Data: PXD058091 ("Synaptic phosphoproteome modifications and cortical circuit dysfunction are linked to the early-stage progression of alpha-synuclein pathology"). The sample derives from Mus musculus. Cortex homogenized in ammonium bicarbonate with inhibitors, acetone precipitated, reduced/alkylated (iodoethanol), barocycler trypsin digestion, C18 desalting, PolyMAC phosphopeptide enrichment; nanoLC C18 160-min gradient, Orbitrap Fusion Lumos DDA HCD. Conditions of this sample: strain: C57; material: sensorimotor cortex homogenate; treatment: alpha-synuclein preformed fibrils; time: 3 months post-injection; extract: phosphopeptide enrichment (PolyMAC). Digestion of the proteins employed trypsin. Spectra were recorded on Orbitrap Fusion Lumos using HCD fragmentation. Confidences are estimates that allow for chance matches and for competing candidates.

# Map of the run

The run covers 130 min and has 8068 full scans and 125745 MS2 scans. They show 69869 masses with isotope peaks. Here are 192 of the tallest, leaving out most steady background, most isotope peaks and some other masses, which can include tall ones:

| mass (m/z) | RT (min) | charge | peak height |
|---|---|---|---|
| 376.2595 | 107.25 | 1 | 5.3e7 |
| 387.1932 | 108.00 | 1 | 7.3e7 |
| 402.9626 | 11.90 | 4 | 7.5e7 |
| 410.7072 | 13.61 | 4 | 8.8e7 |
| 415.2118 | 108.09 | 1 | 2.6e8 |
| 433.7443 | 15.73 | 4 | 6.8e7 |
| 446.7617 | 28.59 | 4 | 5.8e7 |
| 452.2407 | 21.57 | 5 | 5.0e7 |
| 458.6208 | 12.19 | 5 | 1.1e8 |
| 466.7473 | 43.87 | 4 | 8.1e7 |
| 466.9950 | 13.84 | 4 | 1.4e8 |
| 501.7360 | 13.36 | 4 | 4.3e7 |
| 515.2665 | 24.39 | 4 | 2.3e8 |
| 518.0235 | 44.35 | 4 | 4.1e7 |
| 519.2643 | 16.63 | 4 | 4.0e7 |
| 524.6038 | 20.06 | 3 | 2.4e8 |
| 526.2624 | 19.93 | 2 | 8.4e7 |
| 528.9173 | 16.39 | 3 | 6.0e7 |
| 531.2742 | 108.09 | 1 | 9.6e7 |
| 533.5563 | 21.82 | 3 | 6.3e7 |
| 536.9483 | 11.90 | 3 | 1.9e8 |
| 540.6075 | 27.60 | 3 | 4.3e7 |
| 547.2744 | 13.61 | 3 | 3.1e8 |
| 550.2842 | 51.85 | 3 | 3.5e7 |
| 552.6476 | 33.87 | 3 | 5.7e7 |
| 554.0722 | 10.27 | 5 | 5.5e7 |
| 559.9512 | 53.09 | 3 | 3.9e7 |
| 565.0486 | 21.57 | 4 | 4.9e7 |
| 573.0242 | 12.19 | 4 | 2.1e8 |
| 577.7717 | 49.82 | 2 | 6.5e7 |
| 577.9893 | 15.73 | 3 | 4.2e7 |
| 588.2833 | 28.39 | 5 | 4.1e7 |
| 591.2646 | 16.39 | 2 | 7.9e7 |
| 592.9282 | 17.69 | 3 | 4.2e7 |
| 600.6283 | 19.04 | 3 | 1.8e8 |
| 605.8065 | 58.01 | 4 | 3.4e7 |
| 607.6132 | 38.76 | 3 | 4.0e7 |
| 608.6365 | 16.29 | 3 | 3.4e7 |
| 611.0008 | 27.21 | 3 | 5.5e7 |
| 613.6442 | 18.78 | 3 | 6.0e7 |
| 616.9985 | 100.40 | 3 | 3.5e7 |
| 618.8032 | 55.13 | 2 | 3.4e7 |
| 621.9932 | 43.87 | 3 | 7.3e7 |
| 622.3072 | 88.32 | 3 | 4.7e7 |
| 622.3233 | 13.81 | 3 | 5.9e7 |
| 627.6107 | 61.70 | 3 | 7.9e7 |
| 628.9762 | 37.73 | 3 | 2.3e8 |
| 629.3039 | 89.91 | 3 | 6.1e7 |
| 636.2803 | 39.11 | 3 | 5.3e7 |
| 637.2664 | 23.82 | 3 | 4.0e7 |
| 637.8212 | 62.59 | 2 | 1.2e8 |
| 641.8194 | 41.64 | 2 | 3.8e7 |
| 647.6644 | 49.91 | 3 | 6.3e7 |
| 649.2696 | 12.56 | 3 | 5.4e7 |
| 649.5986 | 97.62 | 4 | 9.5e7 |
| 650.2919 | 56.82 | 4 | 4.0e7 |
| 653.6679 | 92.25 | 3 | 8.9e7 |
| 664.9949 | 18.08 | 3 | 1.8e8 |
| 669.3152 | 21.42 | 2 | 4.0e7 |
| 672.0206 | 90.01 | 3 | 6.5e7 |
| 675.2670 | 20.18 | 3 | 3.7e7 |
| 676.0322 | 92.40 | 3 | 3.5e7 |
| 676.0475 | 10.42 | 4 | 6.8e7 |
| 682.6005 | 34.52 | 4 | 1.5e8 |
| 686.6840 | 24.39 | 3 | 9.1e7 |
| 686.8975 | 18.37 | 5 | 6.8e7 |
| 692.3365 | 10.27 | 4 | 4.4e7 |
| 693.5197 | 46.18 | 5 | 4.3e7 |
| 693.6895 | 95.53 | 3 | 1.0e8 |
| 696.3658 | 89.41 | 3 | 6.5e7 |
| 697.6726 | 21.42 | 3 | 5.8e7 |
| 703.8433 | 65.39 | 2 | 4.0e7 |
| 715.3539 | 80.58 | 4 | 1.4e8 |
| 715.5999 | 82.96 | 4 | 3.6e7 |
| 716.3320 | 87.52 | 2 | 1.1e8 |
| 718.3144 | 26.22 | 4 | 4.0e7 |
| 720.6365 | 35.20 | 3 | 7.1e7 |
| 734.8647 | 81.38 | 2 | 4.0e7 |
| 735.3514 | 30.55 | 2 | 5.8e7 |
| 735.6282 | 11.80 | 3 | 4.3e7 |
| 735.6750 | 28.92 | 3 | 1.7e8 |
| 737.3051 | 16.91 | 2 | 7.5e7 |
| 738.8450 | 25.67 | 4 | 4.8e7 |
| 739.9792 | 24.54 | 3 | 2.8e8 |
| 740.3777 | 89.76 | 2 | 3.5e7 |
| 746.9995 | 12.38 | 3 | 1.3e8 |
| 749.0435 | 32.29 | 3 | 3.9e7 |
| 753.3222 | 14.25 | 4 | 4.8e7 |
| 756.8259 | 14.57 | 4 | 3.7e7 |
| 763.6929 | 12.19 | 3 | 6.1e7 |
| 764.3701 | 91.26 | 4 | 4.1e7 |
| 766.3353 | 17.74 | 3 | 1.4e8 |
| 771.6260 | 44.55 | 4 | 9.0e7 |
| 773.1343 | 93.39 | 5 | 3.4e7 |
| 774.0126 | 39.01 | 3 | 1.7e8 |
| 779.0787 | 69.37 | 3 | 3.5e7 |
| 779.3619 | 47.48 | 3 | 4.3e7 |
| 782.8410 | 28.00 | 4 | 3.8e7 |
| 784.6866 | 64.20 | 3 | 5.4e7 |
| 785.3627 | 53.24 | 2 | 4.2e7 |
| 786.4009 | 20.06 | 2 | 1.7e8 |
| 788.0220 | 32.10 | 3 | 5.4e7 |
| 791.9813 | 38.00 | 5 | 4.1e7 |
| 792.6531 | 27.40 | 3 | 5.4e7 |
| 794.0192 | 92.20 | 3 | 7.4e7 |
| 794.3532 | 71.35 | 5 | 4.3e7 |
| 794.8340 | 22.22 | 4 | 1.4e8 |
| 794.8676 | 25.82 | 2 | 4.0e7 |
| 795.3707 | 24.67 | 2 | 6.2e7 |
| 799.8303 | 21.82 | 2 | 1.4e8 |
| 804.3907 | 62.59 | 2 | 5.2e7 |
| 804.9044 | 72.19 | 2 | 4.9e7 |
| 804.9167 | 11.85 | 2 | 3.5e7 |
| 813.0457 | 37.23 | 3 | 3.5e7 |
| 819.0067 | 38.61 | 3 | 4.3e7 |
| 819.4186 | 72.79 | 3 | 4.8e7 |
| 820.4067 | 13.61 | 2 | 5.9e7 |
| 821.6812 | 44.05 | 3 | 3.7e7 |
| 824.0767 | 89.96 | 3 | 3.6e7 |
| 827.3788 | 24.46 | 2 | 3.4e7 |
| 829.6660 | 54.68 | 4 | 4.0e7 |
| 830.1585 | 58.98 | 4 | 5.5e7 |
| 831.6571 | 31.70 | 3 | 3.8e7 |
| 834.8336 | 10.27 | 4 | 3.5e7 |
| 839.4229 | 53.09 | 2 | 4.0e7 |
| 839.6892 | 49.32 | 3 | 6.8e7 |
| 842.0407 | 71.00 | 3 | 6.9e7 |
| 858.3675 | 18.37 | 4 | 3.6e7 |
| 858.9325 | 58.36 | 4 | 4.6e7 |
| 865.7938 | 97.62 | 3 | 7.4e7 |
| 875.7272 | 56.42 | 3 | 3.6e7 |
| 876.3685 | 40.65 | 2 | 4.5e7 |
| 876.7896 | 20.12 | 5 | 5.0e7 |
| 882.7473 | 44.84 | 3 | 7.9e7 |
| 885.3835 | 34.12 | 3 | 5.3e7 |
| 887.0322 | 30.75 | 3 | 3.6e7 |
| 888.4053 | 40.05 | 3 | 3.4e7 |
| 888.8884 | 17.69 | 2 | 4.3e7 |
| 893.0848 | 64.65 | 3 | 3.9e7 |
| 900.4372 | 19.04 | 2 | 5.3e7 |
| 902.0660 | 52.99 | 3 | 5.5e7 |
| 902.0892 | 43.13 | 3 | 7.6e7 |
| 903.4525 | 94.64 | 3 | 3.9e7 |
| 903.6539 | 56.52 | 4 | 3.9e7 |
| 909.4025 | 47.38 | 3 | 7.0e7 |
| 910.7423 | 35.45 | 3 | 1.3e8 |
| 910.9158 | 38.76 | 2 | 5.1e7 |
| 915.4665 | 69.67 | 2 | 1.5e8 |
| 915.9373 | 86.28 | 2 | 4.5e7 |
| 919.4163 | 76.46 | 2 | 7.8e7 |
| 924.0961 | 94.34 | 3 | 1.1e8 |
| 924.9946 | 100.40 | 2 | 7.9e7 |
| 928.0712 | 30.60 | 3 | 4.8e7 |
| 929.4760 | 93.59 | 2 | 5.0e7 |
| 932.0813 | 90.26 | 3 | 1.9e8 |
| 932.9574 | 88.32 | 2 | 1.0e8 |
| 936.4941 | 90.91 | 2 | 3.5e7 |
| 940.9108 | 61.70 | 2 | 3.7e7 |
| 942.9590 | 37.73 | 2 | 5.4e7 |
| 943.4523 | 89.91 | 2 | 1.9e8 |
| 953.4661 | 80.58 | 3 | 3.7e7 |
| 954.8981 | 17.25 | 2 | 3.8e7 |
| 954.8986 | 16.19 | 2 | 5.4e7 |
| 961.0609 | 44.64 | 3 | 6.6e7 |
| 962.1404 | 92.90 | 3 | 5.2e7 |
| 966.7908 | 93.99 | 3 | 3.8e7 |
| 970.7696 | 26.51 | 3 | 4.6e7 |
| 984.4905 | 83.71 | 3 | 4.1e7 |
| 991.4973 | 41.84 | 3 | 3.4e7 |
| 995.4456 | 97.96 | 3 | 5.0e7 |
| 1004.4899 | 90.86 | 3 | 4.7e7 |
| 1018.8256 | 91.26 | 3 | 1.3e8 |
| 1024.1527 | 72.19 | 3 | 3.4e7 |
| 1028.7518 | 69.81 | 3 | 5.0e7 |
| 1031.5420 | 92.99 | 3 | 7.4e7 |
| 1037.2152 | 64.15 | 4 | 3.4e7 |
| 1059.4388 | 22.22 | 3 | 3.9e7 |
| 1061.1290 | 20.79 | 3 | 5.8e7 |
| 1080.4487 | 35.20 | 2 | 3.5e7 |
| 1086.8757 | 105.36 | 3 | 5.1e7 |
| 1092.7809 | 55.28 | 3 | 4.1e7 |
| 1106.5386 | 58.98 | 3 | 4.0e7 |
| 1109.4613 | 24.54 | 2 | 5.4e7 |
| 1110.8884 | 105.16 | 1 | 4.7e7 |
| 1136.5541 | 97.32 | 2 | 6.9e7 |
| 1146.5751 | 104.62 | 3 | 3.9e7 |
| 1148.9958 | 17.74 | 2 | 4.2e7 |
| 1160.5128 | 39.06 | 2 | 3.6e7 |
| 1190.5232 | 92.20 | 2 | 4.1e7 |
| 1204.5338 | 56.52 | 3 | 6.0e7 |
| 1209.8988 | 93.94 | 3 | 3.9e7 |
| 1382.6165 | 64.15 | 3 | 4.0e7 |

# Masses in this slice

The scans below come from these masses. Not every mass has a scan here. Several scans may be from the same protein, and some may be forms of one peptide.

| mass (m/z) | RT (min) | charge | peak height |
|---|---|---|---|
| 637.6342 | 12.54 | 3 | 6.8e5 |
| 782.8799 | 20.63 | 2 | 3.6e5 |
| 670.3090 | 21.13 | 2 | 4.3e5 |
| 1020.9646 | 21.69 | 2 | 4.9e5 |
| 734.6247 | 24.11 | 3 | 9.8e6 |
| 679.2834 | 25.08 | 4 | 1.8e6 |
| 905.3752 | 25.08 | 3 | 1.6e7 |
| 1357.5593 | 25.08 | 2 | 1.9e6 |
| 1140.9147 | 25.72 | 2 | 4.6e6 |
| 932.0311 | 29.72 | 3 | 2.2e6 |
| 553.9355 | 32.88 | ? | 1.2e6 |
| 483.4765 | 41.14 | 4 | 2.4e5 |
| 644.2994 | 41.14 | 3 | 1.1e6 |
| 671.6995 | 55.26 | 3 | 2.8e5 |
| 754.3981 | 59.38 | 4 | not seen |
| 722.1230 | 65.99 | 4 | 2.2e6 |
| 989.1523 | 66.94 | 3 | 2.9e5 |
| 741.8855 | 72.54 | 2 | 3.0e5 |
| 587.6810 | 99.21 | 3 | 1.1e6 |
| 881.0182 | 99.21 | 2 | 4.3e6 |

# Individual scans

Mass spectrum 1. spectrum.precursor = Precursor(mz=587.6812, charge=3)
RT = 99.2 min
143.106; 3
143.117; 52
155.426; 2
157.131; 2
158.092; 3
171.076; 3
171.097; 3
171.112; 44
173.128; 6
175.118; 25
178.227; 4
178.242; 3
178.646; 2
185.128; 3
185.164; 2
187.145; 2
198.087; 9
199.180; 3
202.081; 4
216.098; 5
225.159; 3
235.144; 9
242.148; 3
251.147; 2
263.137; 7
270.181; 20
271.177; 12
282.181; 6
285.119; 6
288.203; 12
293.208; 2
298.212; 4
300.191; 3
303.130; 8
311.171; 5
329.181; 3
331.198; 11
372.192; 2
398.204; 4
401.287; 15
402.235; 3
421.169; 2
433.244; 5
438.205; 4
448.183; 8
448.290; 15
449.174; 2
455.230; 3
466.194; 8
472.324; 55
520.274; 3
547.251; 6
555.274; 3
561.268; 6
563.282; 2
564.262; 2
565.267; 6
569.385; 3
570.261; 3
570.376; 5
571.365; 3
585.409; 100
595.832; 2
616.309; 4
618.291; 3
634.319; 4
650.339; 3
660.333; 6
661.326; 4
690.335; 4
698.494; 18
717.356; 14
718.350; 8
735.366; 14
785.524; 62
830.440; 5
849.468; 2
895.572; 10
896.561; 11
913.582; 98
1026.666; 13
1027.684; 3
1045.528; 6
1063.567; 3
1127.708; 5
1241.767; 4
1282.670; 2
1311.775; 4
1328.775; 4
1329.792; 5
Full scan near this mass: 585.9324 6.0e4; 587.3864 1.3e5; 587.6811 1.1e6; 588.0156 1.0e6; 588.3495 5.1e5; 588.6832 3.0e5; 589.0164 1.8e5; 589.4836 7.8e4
Assignment: AVVYSNTIQSIIAIIR
Confidence in the match: confident, 99%
Other possibilities: nothing close
Fragment ions:
m/z 175.118: y1
m/z 288.203: y2
m/z 401.287: y3
m/z 472.324: y4
m/z 585.409: y5
m/z 293.208: y5 2+
m/z 698.494: y6
m/z 785.524: y7
m/z 913.582: y8
m/z 1026.666: y9
m/z 1127.708: y10
m/z 1241.767: y11
m/z 171.112: b2
m/z 270.181: b3
m/z 433.244: b4
m/z 520.274: b5
m/z 634.319: b6
m/z 735.366: b7
m/z 158.092: y1-NH3
m/z 271.177: y2-NH3
m/z 895.572: y8-H2O
m/z 896.561: y8-NH3
m/z 448.290: y8-H2O 2+
m/z 616.309: b6-H2O
m/z 717.356: b7-H2O
m/z 830.440: b8-H2O
m/z 1045.528: b10-H2O
m/z 143.117: a2
m/z 185.128: int(IA)
m/z 198.087: int(NT-H2O)
m/z 202.081: int(SN)
m/z 216.098: int(NT)
m/z 235.144: int(VY-CO)
m/z 242.148: int(IQ)
m/z 263.137: int(VY)
m/z 285.119: int(SNT-H2O)
m/z 298.212: int(IIA)
m/z 303.130: int(SNT)
m/z 311.171: int(NTI-H2O)
m/z 329.181: int(NTI)
m/z 466.194: int(YSNT)

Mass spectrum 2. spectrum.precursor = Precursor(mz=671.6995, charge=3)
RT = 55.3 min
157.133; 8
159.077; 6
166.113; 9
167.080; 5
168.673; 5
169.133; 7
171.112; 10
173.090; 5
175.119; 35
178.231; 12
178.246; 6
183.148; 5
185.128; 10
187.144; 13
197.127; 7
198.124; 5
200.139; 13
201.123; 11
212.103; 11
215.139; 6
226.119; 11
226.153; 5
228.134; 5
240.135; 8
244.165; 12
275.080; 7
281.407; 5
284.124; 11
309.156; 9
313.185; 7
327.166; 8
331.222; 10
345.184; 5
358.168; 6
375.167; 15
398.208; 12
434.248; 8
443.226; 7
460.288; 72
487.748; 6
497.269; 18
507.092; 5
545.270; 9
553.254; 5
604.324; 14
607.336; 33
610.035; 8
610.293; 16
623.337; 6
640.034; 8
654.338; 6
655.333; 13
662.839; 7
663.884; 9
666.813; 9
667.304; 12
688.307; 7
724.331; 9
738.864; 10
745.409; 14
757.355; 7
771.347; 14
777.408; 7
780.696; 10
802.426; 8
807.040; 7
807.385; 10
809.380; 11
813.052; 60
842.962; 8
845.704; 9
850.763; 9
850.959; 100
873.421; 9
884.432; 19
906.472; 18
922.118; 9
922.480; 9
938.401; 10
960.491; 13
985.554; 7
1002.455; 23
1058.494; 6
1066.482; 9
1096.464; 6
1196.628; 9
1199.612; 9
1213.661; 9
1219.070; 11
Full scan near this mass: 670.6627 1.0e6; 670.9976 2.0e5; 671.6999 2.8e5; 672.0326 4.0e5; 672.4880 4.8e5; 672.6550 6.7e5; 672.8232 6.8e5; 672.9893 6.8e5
Assignment: IAQPNYIPTQQDVLRTR
Confidence in the match: probable, 90%
Other possibilities: nothing close
Fragment ions:
m/z 175.119: y1
m/z 1213.661: y10
m/z 607.336: y10 2+
m/z 663.884: y11 2+
m/z 745.409: y12 2+
m/z 802.426: y13 2+
m/z 850.959: y14 2+
m/z 185.128: b2
m/z 313.185: b3
m/z 1196.628: y10-NH3
m/z 906.472: y15-NH3 2+
m/z 157.133: a2
m/z 309.156: int(PTQ-H2O)
m/z 327.166: int(PTQ)
m/z 375.167: int(PNY)

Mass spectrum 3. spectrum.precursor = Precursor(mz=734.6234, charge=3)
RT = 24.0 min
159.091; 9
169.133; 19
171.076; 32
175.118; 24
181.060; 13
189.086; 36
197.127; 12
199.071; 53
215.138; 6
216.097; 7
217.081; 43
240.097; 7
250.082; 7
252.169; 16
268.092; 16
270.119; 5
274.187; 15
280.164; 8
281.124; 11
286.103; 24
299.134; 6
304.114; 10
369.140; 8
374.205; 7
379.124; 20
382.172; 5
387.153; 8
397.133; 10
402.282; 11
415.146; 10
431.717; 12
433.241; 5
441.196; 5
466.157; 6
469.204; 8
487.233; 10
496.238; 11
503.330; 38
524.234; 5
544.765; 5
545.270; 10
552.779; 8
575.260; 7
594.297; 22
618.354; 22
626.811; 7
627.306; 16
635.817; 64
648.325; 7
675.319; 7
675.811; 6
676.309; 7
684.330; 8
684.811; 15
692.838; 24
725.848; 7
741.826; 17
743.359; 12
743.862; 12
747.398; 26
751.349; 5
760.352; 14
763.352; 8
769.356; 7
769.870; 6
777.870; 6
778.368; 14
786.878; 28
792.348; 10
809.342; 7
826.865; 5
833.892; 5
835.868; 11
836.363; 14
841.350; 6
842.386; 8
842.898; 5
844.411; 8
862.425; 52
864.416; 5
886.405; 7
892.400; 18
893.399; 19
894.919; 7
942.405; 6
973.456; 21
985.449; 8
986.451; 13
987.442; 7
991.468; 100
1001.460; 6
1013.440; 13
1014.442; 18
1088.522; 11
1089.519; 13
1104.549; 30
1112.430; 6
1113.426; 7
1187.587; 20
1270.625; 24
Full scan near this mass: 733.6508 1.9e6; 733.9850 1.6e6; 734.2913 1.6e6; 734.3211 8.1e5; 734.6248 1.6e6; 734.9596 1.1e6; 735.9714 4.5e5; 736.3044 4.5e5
Assignment: ESSESTNT[Phospho]T[Phospho]IEDEDTKVR via the M+1 peak
Confidence in the match: probable, 95%
Other possibilities: nothing close
Fragment ions:
m/z 175.118: y1
m/z 274.187: y2
m/z 402.282: y3
m/z 503.330: y4
m/z 252.169: y4 2+
m/z 618.354: y5
m/z 747.398: y6
m/z 374.205: y6 2+
m/z 862.425: y7
m/z 431.717: y7 2+
m/z 991.468: y8
m/z 496.238: y8 2+
m/z 1104.549: y9
m/z 552.779: y9 2+
m/z 217.081: b2
m/z 304.114: b3
m/z 844.411: y7-H2O
m/z 973.456: y8-H2O
m/z 487.233: y8-H2O 2+
m/z 1187.587: y10-H3PO4
m/z 594.297: y10-H3PO4 2+
m/z 684.811: y11-H3PO4 2+
m/z 741.826: y12-H3PO4 2+
m/z 792.348: y13-H3PO4 2+
m/z 835.868: y14-H3PO4 2+
m/z 199.071: b2-H2O
m/z 286.103: b3-H2O
m/z 415.146: b4-H2O
m/z 189.086: a2
m/z 216.097: int(TN)
m/z 836.363: y14-H3PO4 2+ 13C

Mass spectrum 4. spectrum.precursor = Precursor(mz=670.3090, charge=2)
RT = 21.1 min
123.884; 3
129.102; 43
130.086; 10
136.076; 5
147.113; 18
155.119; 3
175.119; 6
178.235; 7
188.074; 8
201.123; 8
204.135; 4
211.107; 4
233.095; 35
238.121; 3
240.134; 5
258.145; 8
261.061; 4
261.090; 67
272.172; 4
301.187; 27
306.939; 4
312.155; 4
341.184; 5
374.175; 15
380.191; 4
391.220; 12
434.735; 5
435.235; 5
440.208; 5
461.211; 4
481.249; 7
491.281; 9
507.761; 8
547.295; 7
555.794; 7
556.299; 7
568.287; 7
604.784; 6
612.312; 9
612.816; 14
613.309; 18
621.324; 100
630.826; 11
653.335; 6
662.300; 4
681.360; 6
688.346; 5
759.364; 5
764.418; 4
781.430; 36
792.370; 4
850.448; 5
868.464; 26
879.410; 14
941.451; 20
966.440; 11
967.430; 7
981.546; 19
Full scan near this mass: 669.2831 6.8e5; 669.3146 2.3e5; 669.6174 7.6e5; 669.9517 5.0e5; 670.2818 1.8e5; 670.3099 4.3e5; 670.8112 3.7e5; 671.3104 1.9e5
Assignment: MELSPSRAS[Phospho]PGK
Confidence in the match: likely, 70%
Other possibilities: MELSPS[Phospho]RASPGK (unlikely, 25%)
Too few site-determining ions to place the modification firmly.
Fragment ions under the best match:
m/z 147.113: y1
m/z 204.135: y2
m/z 301.187: y3
m/z 879.410: y8
m/z 440.208: y8 2+
m/z 966.440: y9
m/z 604.784: y11 2+
m/z 261.090: b2
m/z 374.175: b3
m/z 461.211: b4
m/z 129.102: y1-H2O
m/z 130.086: y1-NH3
m/z 781.430: y8-H3PO4
m/z 391.220: y8-H3PO4 2+
m/z 868.464: y9-H3PO4
m/z 434.735: y9-H3PO4 2+
m/z 981.546: y10-H3PO4
m/z 491.281: y10-H3PO4 2+
m/z 555.794: y11-H3PO4 2+
m/z 941.451: b9-H3PO4
m/z 233.095: a2
m/z 621.324: parent-H3PO4 2+
m/z 201.123: int(LS)
m/z 435.235: y9-H3PO4 2+ 13C
m/z 556.299: y11-H3PO4 2+ 13C

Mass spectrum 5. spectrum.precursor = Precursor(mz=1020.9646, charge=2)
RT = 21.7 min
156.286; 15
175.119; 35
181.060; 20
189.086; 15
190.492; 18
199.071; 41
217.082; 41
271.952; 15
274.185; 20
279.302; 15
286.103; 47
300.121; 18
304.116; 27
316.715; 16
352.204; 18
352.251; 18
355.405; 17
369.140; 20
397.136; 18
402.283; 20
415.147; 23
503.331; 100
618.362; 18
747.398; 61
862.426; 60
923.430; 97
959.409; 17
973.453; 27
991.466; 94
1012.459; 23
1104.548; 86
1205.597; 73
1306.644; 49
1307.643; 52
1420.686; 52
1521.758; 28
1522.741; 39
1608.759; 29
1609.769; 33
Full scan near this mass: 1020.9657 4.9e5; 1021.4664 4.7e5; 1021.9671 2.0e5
Assignment: ESSESTNTTIEDEDTKVR
Confidence in the match: confident, 99%
Other possibilities: nothing close
Fragment ions:
m/z 175.119: y1
m/z 274.185: y2
m/z 402.283: y3
m/z 503.331: y4
m/z 618.362: y5
m/z 747.398: y6
m/z 862.426: y7
m/z 991.466: y8
m/z 1104.548: y9
m/z 1205.597: y10
m/z 1306.644: y11
m/z 1420.686: y12
m/z 1608.759: y14
m/z 217.082: b2
m/z 304.116: b3
m/z 973.453: y8-H2O
m/z 199.071: b2-H2O
m/z 286.103: b3-H2O
m/z 415.147: b4-H2O
m/z 189.086: a2
m/z 1012.459: parent-NH3 2+
m/z 1307.643: y11 13C
m/z 1609.769: y14 13C

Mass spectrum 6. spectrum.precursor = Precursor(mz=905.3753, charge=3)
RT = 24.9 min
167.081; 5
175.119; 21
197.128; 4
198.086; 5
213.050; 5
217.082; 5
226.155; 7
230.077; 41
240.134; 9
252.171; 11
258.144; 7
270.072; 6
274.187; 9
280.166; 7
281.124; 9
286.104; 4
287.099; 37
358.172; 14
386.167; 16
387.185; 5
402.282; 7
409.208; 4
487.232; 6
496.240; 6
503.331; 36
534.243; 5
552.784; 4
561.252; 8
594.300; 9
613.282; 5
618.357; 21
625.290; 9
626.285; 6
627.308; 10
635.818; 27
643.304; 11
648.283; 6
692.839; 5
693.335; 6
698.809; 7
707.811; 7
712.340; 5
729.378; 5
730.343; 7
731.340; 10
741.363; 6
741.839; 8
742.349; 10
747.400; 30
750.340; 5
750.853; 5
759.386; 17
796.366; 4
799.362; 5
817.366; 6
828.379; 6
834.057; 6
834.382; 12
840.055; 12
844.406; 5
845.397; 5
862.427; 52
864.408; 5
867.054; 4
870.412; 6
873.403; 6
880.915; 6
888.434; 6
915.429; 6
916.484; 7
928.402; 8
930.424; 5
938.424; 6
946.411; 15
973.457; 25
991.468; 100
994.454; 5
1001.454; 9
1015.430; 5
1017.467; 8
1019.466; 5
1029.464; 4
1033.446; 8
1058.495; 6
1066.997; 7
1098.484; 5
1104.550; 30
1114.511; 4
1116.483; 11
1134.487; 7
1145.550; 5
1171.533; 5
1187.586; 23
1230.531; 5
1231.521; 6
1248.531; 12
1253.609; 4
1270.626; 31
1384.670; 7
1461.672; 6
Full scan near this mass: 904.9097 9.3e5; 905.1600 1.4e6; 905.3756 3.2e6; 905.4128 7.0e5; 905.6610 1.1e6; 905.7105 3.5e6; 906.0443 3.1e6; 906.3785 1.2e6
Relative to scan 5, this peptide measures about 673.19 Da heavier. Recurring here: scan 5's y2, y3, y4, y5, y6, y7, y8 and y9.
Assignment: NDGVKESSESTNT[Phospho]T[Phospho]IEDEDTKVR
Confidence in the match: probable, 85%
Other possibilities: NDGVKESSEST[Phospho]NTT[Phospho]IEDEDTKVR (unlikely, 10%)
Too few site-determining ions to place the modification firmly.
Fragment ions under the best match:
m/z 175.119: y1
m/z 274.187: y2
m/z 402.282: y3
m/z 503.331: y4
m/z 252.171: y4 2+
m/z 618.357: y5
m/z 747.400: y6
m/z 862.427: y7
m/z 991.468: y8
m/z 496.240: y8 2+
m/z 1104.550: y9
m/z 552.784: y9 2+
m/z 230.077: b2
m/z 287.099: b3
m/z 386.167: b4
m/z 643.304: b6
m/z 730.343: b7
m/z 817.366: b8
m/z 946.411: b9
m/z 1033.446: b10
m/z 1134.487: b11
m/z 1248.531: b12
m/z 845.397: y7-NH3
m/z 973.457: y8-H2O
m/z 487.232: y8-H2O 2+
m/z 1187.586: y10-H3PO4
m/z 594.300: y10-H3PO4 2+
m/z 213.050: b2-NH3
m/z 270.072: b3-NH3
m/z 625.290: b6-H2O
m/z 799.362: b8-H2O
m/z 928.402: b9-H2O
m/z 1015.430: b10-H2O
m/z 1116.483: b11-H2O
m/z 1230.531: b12-H2O
m/z 358.172: a4
m/z 217.082: int(ES)
m/z 240.134: int(KE-H2O)
m/z 258.144: int(KE)

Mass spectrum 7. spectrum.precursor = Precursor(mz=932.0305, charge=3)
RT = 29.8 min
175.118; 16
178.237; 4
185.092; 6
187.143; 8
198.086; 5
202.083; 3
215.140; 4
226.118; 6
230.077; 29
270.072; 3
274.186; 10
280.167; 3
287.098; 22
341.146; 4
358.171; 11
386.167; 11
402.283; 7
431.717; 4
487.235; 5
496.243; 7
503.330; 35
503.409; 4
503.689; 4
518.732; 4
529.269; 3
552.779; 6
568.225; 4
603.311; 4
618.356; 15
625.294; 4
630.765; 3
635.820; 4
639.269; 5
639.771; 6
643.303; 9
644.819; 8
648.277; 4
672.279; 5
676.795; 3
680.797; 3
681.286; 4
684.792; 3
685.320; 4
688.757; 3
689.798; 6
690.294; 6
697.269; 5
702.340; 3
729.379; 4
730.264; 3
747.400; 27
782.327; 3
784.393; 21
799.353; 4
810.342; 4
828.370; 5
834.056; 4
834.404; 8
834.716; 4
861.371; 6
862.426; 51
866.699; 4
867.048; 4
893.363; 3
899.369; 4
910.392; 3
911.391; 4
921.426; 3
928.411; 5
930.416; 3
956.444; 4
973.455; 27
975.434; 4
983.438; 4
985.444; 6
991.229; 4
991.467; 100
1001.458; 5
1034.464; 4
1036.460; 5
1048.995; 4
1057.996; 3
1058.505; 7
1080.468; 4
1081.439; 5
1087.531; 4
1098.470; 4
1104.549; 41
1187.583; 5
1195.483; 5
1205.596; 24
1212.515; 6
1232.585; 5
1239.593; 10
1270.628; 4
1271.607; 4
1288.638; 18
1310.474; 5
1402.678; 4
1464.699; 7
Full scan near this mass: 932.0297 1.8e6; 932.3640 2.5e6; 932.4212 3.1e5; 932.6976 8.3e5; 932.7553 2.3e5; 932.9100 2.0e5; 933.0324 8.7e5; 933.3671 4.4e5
Assignment: NDGVKESS[Phospho]ES[Phospho]TNT[Phospho]TIEDEDTKVR
Confidence in the match: unlikely, 30%
Other possibilities: NDGVKES[Phospho]SES[Phospho]TNT[Phospho]TIEDEDTKVR (unlikely, 25%); NDGVKESS[Phospho]EST[Phospho]NT[Phospho]TIEDEDTKVR (unlikely, 10%); NDGVKES[Phospho]SEST[Phospho]NT[Phospho]TIEDEDTKVR (unlikely, 10%); another sequence or form (unlikely, 25%)
Too few site-determining ions to place the modification firmly.
Fragment ions under the best match:
m/z 175.118: y1
m/z 274.186: y2
m/z 402.283: y3
m/z 503.330: y4
m/z 618.356: y5
m/z 747.400: y6
m/z 862.426: y7
m/z 431.717: y7 2+
m/z 991.467: y8
m/z 496.243: y8 2+
m/z 1104.549: y9
m/z 552.779: y9 2+
m/z 1205.596: y10
m/z 603.311: y10 2+
m/z 230.077: b2
m/z 287.098: b3
m/z 386.167: b4
m/z 643.303: b6
m/z 1310.474: b22 2+
m/z 729.379: y6-H2O
m/z 973.455: y8-H2O
m/z 487.235: y8-H2O 2+
m/z 1087.531: y9-NH3
m/z 1187.583: y10-H2O
m/z 1288.638: y11-H3PO4
m/z 644.819: y11-H3PO4 2+
m/z 1402.678: y12-H3PO4
m/z 270.072: b3-NH3
m/z 625.294: b6-H2O
m/z 799.353: b8-H3PO4
m/z 928.411: b9-H3PO4
m/z 202.083: a2
m/z 358.171: a4
m/z 899.369: parent-H3PO4 3+
m/z 187.143: int(TI-CO)
m/z 215.140: int(TI)

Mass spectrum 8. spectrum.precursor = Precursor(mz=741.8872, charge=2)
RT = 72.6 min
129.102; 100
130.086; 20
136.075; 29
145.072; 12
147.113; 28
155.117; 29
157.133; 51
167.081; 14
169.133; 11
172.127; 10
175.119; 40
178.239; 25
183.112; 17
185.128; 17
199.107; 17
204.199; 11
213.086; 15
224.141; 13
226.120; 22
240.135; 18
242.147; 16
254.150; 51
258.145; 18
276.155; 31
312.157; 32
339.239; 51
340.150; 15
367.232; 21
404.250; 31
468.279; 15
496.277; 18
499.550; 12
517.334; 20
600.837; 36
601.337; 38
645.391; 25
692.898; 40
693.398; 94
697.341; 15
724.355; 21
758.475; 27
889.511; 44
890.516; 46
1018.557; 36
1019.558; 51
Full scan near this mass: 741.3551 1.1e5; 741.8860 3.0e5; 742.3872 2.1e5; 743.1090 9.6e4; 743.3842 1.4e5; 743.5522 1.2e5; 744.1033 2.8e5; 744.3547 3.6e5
Assignment: ALS[Phospho]LEMIQLKEK
Confidence in the match: confident, 99%
Other possibilities: nothing close
Fragment ions:
m/z 147.113: y1
m/z 276.155: y2
m/z 404.250: y3
m/z 517.334: y4
m/z 645.391: y5
m/z 758.475: y6
m/z 889.511: y7
m/z 1018.557: y8
m/z 185.128: b2
m/z 129.102: y1-H2O
m/z 130.086: y1-NH3
m/z 258.145: y2-H2O
m/z 600.837: y10-H3PO4 2+
m/z 254.150: b3-H3PO4
m/z 367.232: b4-H3PO4
m/z 496.277: b5-H3PO4
m/z 157.133: a2
m/z 692.898: parent-H3PO4 2+
m/z 601.337: y10-H3PO4 2+ 13C
m/z 890.516: y7 13C

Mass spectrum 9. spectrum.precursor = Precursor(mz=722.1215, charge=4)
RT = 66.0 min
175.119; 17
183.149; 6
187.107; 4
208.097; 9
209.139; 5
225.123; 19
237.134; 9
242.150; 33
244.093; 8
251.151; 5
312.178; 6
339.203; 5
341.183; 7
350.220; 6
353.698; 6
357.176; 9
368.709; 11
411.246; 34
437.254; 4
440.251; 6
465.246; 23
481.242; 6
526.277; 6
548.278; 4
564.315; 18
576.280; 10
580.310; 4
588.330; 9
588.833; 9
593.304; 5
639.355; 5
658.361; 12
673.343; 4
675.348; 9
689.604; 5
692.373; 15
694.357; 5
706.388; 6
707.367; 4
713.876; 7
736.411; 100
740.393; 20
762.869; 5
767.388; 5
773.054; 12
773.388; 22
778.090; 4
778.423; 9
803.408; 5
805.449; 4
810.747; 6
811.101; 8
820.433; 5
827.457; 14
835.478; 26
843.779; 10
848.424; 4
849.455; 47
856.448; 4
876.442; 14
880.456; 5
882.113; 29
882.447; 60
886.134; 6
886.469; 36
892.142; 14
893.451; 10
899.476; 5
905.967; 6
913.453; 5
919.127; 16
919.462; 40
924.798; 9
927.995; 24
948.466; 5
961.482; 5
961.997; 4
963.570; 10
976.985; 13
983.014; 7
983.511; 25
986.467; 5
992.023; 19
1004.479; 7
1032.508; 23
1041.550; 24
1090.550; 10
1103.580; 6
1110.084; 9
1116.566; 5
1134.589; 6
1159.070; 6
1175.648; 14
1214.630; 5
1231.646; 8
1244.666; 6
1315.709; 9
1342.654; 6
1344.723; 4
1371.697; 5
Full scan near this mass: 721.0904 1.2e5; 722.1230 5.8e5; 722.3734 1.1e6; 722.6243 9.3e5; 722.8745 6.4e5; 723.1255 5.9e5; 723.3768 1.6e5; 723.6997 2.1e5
Assignment: LQDVIHVQGGSPLQAS[Phospho]PDKVPLDVHR
Confidence in the match: confident, 99%
Other possibilities: nothing close
Fragment ions:
m/z 175.119: y1
m/z 312.178: y2
m/z 411.246: y3
m/z 526.277: y4
m/z 639.355: y5
m/z 736.411: y6
m/z 368.709: y6 2+
m/z 835.478: y7
m/z 963.570: y8
m/z 1175.648: y10
m/z 588.330: y10 2+
m/z 1342.654: y11
m/z 876.442: y15 2+
m/z 948.466: y17 2+
m/z 976.985: y18 2+
m/z 1090.550: y20 2+
m/z 1159.070: y21 2+
m/z 773.054: y21 3+
m/z 810.747: y22 3+
m/z 843.779: y23 3+
m/z 882.113: y24 3+
m/z 924.798: y25 3+
m/z 242.150: b2
m/z 357.176: b3
m/z 706.388: b6
m/z 353.698: b6 2+
m/z 805.449: b7
m/z 1134.589: b11
m/z 1231.646: b12
m/z 1344.723: b13
m/z 1244.666: y11-H3PO4
m/z 1315.709: y12-H3PO4
m/z 658.361: y12-H3PO4 2+
m/z 762.869: y13-NH3 2+
m/z 827.457: y15-H3PO4 2+
m/z 899.476: y17-H3PO4 2+
m/z 927.995: y18-H3PO4 2+
m/z 992.023: y19-H3PO4 2+
m/z 1032.508: y19-NH3 2+
m/z 1041.550: y20-H3PO4 2+
m/z 1110.084: y21-H3PO4 2+
m/z 225.123: b2-NH3
m/z 209.139: int(HV-CO)
m/z 237.134: int(HV)
m/z 244.093: int(QD)
m/z 251.151: int(IH)
m/z 339.203: int(PLQ)
m/z 341.183: int(PDK)
m/z 350.220: int(VIH)
m/z 440.251: int(PDKV)
m/z 465.246: int(DVIH)
m/z 588.833: y10 2+ 13C
m/z 773.388: y21 3+ 13C
m/z 882.447: y24 3+ 13C

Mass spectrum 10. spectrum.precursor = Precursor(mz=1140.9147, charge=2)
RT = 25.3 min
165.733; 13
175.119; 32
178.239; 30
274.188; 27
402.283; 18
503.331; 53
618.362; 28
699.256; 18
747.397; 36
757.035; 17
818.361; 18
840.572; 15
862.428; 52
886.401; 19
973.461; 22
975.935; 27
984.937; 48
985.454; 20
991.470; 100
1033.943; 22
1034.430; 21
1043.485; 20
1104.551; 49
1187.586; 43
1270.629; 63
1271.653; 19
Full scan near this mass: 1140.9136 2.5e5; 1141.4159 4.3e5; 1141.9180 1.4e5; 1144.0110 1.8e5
Assignment: ES[Phospho]SES[Phospho]TNTT[Phospho]IEDEDTKVR
Confidence in the match: unlikely, 15%
Other possibilities: ES[Phospho]S[Phospho]ESTNTT[Phospho]IEDEDTKVR (unlikely, 15%); ESS[Phospho]ES[Phospho]TNTT[Phospho]IEDEDTKVR (unlikely, 10%); ESS[Phospho]EST[Phospho]NTT[Phospho]IEDEDTKVR (unlikely, 10%); another sequence or form (possible, 50%)
Too few site-determining ions to place the modification firmly.
Fragment ions under the best match:
m/z 175.119: y1
m/z 274.188: y2
m/z 402.283: y3
m/z 503.331: y4
m/z 618.362: y5
m/z 747.397: y6
m/z 862.428: y7
m/z 991.470: y8
m/z 1104.551: y9
m/z 973.461: y8-H2O
m/z 1187.586: y10-H3PO4

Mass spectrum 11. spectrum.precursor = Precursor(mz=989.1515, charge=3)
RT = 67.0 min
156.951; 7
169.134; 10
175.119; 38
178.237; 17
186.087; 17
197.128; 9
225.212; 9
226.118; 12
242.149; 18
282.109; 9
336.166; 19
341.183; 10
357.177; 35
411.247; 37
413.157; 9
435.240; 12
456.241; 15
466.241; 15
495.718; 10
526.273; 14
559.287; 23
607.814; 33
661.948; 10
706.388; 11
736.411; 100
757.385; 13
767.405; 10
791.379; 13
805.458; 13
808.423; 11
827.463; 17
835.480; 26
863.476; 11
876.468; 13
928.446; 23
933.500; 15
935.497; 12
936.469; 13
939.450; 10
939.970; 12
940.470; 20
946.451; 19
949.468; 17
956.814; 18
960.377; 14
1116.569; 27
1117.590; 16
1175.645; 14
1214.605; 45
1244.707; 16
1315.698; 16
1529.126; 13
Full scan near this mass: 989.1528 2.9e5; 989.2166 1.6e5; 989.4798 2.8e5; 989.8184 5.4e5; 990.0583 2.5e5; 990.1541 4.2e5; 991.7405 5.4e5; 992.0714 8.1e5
Relative to scan 9, the neutral mass is about 79.98 Da heavier. The peaks in common include that scan's b6, b7, y1, y3, y4, y6, y7 and y10.
Assignment: LQDVIHVQGGS[Phospho]PLQAS[Phospho]PDKVPLDVHR
Confidence in the match: confident, 99%
Other possibilities: nothing close
Fragment ions:
m/z 175.119: y1
m/z 411.247: y3
m/z 526.273: y4
m/z 736.411: y6
m/z 835.480: y7
m/z 1175.645: y10
m/z 242.149: b2
m/z 357.177: b3
m/z 456.241: b4
m/z 706.388: b6
m/z 805.458: b7
m/z 1315.698: y12-H3PO4
m/z 827.463: y15-H3PO4 2+
m/z 1116.569: b11-H3PO4
m/z 169.134: int(VP-CO)
m/z 186.087: int(QG)
m/z 197.128: int(VP)
m/z 341.183: int(PDK)

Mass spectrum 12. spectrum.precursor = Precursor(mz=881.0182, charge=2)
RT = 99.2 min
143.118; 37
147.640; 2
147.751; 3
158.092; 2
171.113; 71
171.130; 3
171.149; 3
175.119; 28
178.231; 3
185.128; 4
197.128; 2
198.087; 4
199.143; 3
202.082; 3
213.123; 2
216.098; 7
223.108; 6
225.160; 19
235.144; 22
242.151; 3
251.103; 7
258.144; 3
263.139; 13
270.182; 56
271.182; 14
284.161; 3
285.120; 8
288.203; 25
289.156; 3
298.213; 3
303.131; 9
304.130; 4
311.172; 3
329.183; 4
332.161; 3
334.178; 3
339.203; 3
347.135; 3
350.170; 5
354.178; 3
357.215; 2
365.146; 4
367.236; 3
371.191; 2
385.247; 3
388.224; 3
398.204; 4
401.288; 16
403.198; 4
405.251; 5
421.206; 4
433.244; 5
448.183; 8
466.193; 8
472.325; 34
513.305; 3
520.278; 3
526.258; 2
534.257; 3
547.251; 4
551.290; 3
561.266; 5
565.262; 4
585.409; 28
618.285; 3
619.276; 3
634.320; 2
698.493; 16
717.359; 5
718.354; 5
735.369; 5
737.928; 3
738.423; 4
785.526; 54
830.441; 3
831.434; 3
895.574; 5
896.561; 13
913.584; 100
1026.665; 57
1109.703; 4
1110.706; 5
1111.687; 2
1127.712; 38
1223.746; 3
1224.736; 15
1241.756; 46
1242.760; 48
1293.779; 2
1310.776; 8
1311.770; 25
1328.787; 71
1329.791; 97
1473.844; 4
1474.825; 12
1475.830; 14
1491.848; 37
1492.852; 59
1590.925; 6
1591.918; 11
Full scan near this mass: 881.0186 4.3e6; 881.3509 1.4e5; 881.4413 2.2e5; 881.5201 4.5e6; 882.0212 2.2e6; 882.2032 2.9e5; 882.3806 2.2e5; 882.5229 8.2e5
The same neutral mass as scan 1, in a different charge state and at about the same time. Recurring here: that scan's y4, y5, y6, y7, y8, y9, y10 and y11.
Assignment: AVVYSNTIQSIIAIIR
Confidence in the match: confident, 99%
Other possibilities: nothing close
Fragment ions:
m/z 175.119: y1
m/z 288.203: y2
m/z 401.288: y3
m/z 472.325: y4
m/z 585.409: y5
m/z 698.493: y6
m/z 785.526: y7
m/z 913.584: y8
m/z 1026.665: y9
m/z 1127.712: y10
m/z 1241.756: y11
m/z 1328.787: y12
m/z 1491.848: y13
m/z 1590.925: y14
m/z 171.113: b2
m/z 270.182: b3
m/z 433.244: b4
m/z 520.278: b5
m/z 634.320: b6
m/z 735.369: b7
m/z 1473.844: b14
m/z 158.092: y1-NH3
m/z 895.574: y8-H2O
m/z 896.561: y8-NH3
m/z 1109.703: y10-H2O
m/z 1223.746: y11-H2O
m/z 1224.736: y11-NH3
m/z 1310.776: y12-H2O
m/z 1311.770: y12-NH3
m/z 1474.825: y13-NH3
m/z 717.359: b7-H2O
m/z 830.441: b8-H2O
m/z 831.434: b8-NH3
m/z 143.118: a2
m/z 405.251: a4
m/z 171.149: int(VV-CO)
m/z 185.128: int(IA)
m/z 198.087: int(NT-H2O)
m/z 199.143: int(VV)
m/z 202.082: int(SN)
m/z 216.098: int(NT)
m/z 223.108: int(YS-CO)
m/z 235.144: int(VY-CO)
m/z 242.151: int(IQ)
m/z 251.103: int(YS)
m/z 263.139: int(VY)
m/z 285.120: int(SNT-H2O)
m/z 298.213: int(IIA)
m/z 303.131: int(SNT)
m/z 311.172: int(NTI-H2O)
m/z 329.183: int(NTI)
m/z 332.161: int(VYS-H2O)
m/z 347.135: int(YSN-H2O)
m/z 350.170: int(VYS)
m/z 365.146: int(YSN)
m/z 385.247: int(SIIA)
m/z 466.193: int(YSNT)
m/z 1110.706: y10-H2O 13C
m/z 1242.760: y11 13C
m/z 1329.791: y12 13C
m/z 1475.830: y13-NH3 13C
m/z 1492.852: y13 13C
m/z 1591.918: y14 13C

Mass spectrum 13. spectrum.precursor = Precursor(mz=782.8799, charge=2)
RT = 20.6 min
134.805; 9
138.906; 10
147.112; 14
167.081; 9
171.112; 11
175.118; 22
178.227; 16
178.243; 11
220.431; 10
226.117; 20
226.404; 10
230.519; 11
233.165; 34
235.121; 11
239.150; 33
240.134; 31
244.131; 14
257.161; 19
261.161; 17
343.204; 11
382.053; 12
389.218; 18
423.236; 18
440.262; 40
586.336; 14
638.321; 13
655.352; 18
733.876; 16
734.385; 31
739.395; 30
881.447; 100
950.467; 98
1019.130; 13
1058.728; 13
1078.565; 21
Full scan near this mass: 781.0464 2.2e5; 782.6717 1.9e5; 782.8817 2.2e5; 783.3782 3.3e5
Assignment: FLQKS[Phospho]PEQSPPAR
Confidence in the match: confident, 99%
Other possibilities: nothing close
Fragment ions:
m/z 175.118: y1
m/z 440.262: y4
m/z 655.352: y6
m/z 881.447: y8
m/z 261.161: b2
m/z 389.218: b3
m/z 423.236: y4-NH3
m/z 638.321: y6-NH3
m/z 950.467: y9-H3PO4
m/z 1078.565: y10-H3PO4
m/z 586.336: b5-H3PO4
m/z 233.165: a2
m/z 257.161: int(QK)

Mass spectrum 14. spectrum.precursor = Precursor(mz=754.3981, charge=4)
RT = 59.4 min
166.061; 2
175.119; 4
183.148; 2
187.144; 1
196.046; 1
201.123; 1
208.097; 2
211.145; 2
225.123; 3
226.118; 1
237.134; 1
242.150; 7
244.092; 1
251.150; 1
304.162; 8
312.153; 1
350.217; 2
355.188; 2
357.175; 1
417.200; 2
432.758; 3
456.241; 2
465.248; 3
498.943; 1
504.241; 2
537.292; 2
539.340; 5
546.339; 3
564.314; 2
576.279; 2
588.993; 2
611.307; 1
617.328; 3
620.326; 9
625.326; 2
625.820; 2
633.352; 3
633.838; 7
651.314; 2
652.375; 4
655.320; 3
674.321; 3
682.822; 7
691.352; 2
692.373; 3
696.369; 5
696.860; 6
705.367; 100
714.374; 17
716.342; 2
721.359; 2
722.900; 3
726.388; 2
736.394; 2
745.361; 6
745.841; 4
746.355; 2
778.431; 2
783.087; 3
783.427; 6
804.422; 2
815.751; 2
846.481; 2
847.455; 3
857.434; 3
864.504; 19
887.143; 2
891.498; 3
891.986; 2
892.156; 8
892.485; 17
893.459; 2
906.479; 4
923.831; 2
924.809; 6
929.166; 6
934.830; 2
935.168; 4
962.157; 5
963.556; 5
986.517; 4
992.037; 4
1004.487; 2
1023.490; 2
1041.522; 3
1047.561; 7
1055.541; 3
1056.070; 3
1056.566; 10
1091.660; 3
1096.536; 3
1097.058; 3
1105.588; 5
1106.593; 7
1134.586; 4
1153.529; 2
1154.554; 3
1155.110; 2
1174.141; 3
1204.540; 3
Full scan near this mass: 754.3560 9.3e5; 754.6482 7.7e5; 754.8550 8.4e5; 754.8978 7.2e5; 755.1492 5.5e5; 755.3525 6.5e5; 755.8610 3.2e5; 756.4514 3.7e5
Assignment: LQDVIHVQGGSPLQAS[Phospho]PDKVPLDVHRK via the M+1 peak
Confidence in the match: probable, 95%
Other possibilities: nothing close
Fragment ions:
m/z 539.340: y4
m/z 864.504: y7
m/z 432.758: y7 2+
m/z 963.556: y8
m/z 1091.660: y9
m/z 546.339: y9 2+
m/z 652.375: y11 2+
m/z 815.751: y22 3+
m/z 924.809: y25 3+
m/z 242.150: b2
m/z 357.175: b3
m/z 456.241: b4
m/z 1047.561: b10
m/z 1134.586: b11
m/z 846.481: y7-H2O
m/z 891.498: y16-H3PO4 2+
m/z 992.037: y19-H3PO4 2+
m/z 1056.070: y20-H3PO4 2+
m/z 1096.536: y20-NH3 2+
m/z 1105.588: y21-H3PO4 2+
m/z 1174.141: y22-H3PO4 2+
m/z 225.123: b2-NH3
m/z 1106.593: a11
m/z 350.217: int(VIH)
m/z 465.248: int(DVIH)
m/z 1056.566: y20-H3PO4 2+ 13C

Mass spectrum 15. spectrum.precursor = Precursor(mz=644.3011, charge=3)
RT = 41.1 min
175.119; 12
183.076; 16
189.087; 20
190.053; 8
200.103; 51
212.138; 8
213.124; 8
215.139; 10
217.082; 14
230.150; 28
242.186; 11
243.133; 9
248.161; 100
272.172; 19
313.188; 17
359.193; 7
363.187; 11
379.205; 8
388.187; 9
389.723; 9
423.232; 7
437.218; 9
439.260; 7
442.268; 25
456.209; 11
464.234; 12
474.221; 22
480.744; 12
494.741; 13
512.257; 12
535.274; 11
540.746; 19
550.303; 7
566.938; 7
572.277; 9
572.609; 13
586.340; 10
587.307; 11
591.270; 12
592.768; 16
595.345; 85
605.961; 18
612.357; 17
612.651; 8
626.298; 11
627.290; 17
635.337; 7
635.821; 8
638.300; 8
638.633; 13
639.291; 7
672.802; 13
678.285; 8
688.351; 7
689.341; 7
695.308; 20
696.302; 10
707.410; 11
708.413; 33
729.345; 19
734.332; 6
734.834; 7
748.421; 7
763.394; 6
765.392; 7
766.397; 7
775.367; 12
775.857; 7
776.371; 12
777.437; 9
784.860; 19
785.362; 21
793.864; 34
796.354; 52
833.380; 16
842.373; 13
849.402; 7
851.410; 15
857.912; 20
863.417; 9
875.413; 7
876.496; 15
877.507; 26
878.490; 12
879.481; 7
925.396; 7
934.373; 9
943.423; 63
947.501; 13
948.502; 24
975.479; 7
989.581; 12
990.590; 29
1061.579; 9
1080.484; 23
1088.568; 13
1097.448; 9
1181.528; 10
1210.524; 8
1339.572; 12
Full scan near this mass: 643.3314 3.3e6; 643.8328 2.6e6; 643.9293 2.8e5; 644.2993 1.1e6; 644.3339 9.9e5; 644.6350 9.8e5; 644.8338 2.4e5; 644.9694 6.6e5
Assignment: DTKEIYTHFTC[Carbamidomethyl]ATDTK
Confidence in the match: confident, 99%
Other possibilities: nothing close
Fragment ions:
m/z 248.161: y2
m/z 363.187: y3
m/z 464.234: y4
m/z 535.274: y5
m/z 695.308: y6
m/z 796.354: y7
m/z 943.423: y8
m/z 1080.484: y9
m/z 540.746: y9 2+
m/z 1181.528: y10
m/z 591.270: y10 2+
m/z 672.802: y11 2+
m/z 729.345: y12 2+
m/z 793.864: y13 2+
m/z 857.912: y14 2+
m/z 572.277: y14 3+
m/z 605.961: y15 3+
m/z 217.082: b2
m/z 474.221: b4
m/z 587.307: b5
m/z 851.410: b7
m/z 494.741: b8 2+
m/z 734.332: b12 2+
m/z 784.860: b13 2+
m/z 842.373: b14 2+
m/z 230.150: y2-H2O
m/z 678.285: y6-NH3
m/z 849.402: y14-NH3 2+
m/z 456.209: b4-H2O
m/z 775.857: b13-H2O 2+
m/z 189.087: a2
m/z 638.300: parent-H2O 3+
m/z 638.633: parent-NH3 3+
m/z 215.139: int(EI-CO)
m/z 243.133: int(EI)
m/z 359.193: int(TKE)
m/z 572.609: y14 3+ 13C
m/z 734.834: b12 2+ 13C
m/z 785.362: b13 2+ 13C

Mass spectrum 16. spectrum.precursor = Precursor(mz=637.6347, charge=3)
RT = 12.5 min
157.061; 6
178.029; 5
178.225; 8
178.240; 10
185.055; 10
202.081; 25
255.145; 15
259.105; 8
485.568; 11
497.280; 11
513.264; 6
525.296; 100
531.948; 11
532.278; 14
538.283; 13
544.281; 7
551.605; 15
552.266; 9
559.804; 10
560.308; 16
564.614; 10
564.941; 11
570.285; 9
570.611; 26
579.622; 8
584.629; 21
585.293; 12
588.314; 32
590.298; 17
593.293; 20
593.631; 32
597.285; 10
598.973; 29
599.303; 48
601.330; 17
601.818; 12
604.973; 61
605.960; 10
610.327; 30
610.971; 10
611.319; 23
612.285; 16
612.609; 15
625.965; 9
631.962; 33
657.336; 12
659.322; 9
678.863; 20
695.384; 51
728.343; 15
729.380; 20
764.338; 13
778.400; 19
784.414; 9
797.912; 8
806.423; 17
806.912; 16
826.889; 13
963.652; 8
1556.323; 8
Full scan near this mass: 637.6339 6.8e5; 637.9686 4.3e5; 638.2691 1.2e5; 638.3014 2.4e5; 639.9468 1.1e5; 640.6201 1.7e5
Assignment: SNGPTHTS[Phospho]PTRPTPQPR
Confidence in the match: probable, 95%
Other possibilities: nothing close
Fragment ions:
m/z 497.280: y4
m/z 695.384: y6
m/z 525.296: y9 2+
m/z 659.322: y11 2+
m/z 826.889: y14 2+
m/z 551.605: y14 3+
m/z 570.611: y15 3+
m/z 202.081: b2
m/z 259.105: b3
m/z 255.145: y2-NH3
m/z 559.804: y10-H3PO4 2+
m/z 610.327: y11-H3PO4 2+
m/z 678.863: y12-H3PO4 2+
m/z 729.380: y13-H3PO4 2+
m/z 806.423: y15-H3PO4 2+
m/z 185.055: b2-NH3
m/z 764.338: b8-H3PO4
m/z 604.973: parent-H3PO4 3+
m/z 631.962: parent-NH3 3+

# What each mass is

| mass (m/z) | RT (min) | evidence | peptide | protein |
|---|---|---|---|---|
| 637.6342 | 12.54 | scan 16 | SNGPTHTS[Phospho]PTRPTPQPR | Palmd |
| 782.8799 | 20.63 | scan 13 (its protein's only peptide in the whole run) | FLQKS[Phospho]PEQSPPAR | Gpr155 (rests on one peptide) |
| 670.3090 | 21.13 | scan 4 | MELSPSRAS[Phospho]PGK (site uncertain) | Palmd |
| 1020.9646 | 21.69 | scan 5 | ESSESTNTTIEDEDTKVR | Camk2a |
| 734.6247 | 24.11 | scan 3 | ESSESTNT[Phospho]T[Phospho]IEDEDTKVR via the M+1 peak | Camk2a |
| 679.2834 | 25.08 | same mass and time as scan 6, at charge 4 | NDGVKESSESTNT[Phospho]T[Phospho]IEDEDTKVR (site uncertain) | Camk2a |
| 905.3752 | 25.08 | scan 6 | NDGVKESSESTNT[Phospho]T[Phospho]IEDEDTKVR (site uncertain) | Camk2a |
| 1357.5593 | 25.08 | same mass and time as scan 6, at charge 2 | NDGVKESSESTNT[Phospho]T[Phospho]IEDEDTKVR (site uncertain) | Camk2a |
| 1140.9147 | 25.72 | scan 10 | ES[Phospho]SES[Phospho]TNTT[Phospho]IEDEDTKVR (only a guess) | Camk2a, if the peptide is right |
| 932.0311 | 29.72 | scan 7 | NDGVKESS[Phospho]ES[Phospho]TNT[Phospho]TIEDEDTKVR (only a guess) | Camk2a, if the peptide is right |
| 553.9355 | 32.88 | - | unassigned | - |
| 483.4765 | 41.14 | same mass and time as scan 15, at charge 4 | DTKEIYTHFTC[Carbamidomethyl]ATDTK | Gnai1 (or a close relative) |
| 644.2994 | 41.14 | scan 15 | DTKEIYTHFTC[Carbamidomethyl]ATDTK | Gnai1 (or a close relative) |
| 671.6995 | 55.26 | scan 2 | IAQPNYIPTQQDVLRTR | Gnai1 |
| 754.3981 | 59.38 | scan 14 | LQDVIHVQGGSPLQAS[Phospho]PDKVPLDVHRK via the M+1 peak | Prkg2 |
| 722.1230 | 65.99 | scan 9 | LQDVIHVQGGSPLQAS[Phospho]PDKVPLDVHR | Prkg2 |
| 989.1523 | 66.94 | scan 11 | LQDVIHVQGGS[Phospho]PLQAS[Phospho]PDKVPLDVHR | Prkg2 |
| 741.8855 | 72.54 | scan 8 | ALS[Phospho]LEMIQLKEK | Prkg2 |
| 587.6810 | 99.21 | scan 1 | AVVYSNTIQSIIAIIR | Gnai1 |
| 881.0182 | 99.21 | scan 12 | AVVYSNTIQSIIAIIR | Gnai1 |

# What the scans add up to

- Scans 1, 2, 12 and 15: 3 peptides of Guanine nucleotide-binding protein G(i) subunit alpha-1 (Gnai1, B2RSH2). These scans cover residues 71-86, 162-178 and 315-330 of its 354 residues. 1 of the peptides could also come from a close relative.
- Scans 3, 5 and 6: 2 peptides of Calcium/calmodulin-dependent protein kinase type II subunit alpha (Camk2a, P11798). These scans cover residues 324-346 of its 478 residues. Scans 7 and 10 may belong here too.
- Scans 4 and 16: 2 peptides of Palmdelphin (Palmd, Q9JHU2). These scans cover residues 314-330 and 367-378 of its 551 residues.
- Scans 8, 9, 11 and 14: 3 peptides of cGMP-dependent protein kinase 2 (Prkg2, Q61410). These scans cover residues 82-108 and 429-440 of its 762 residues.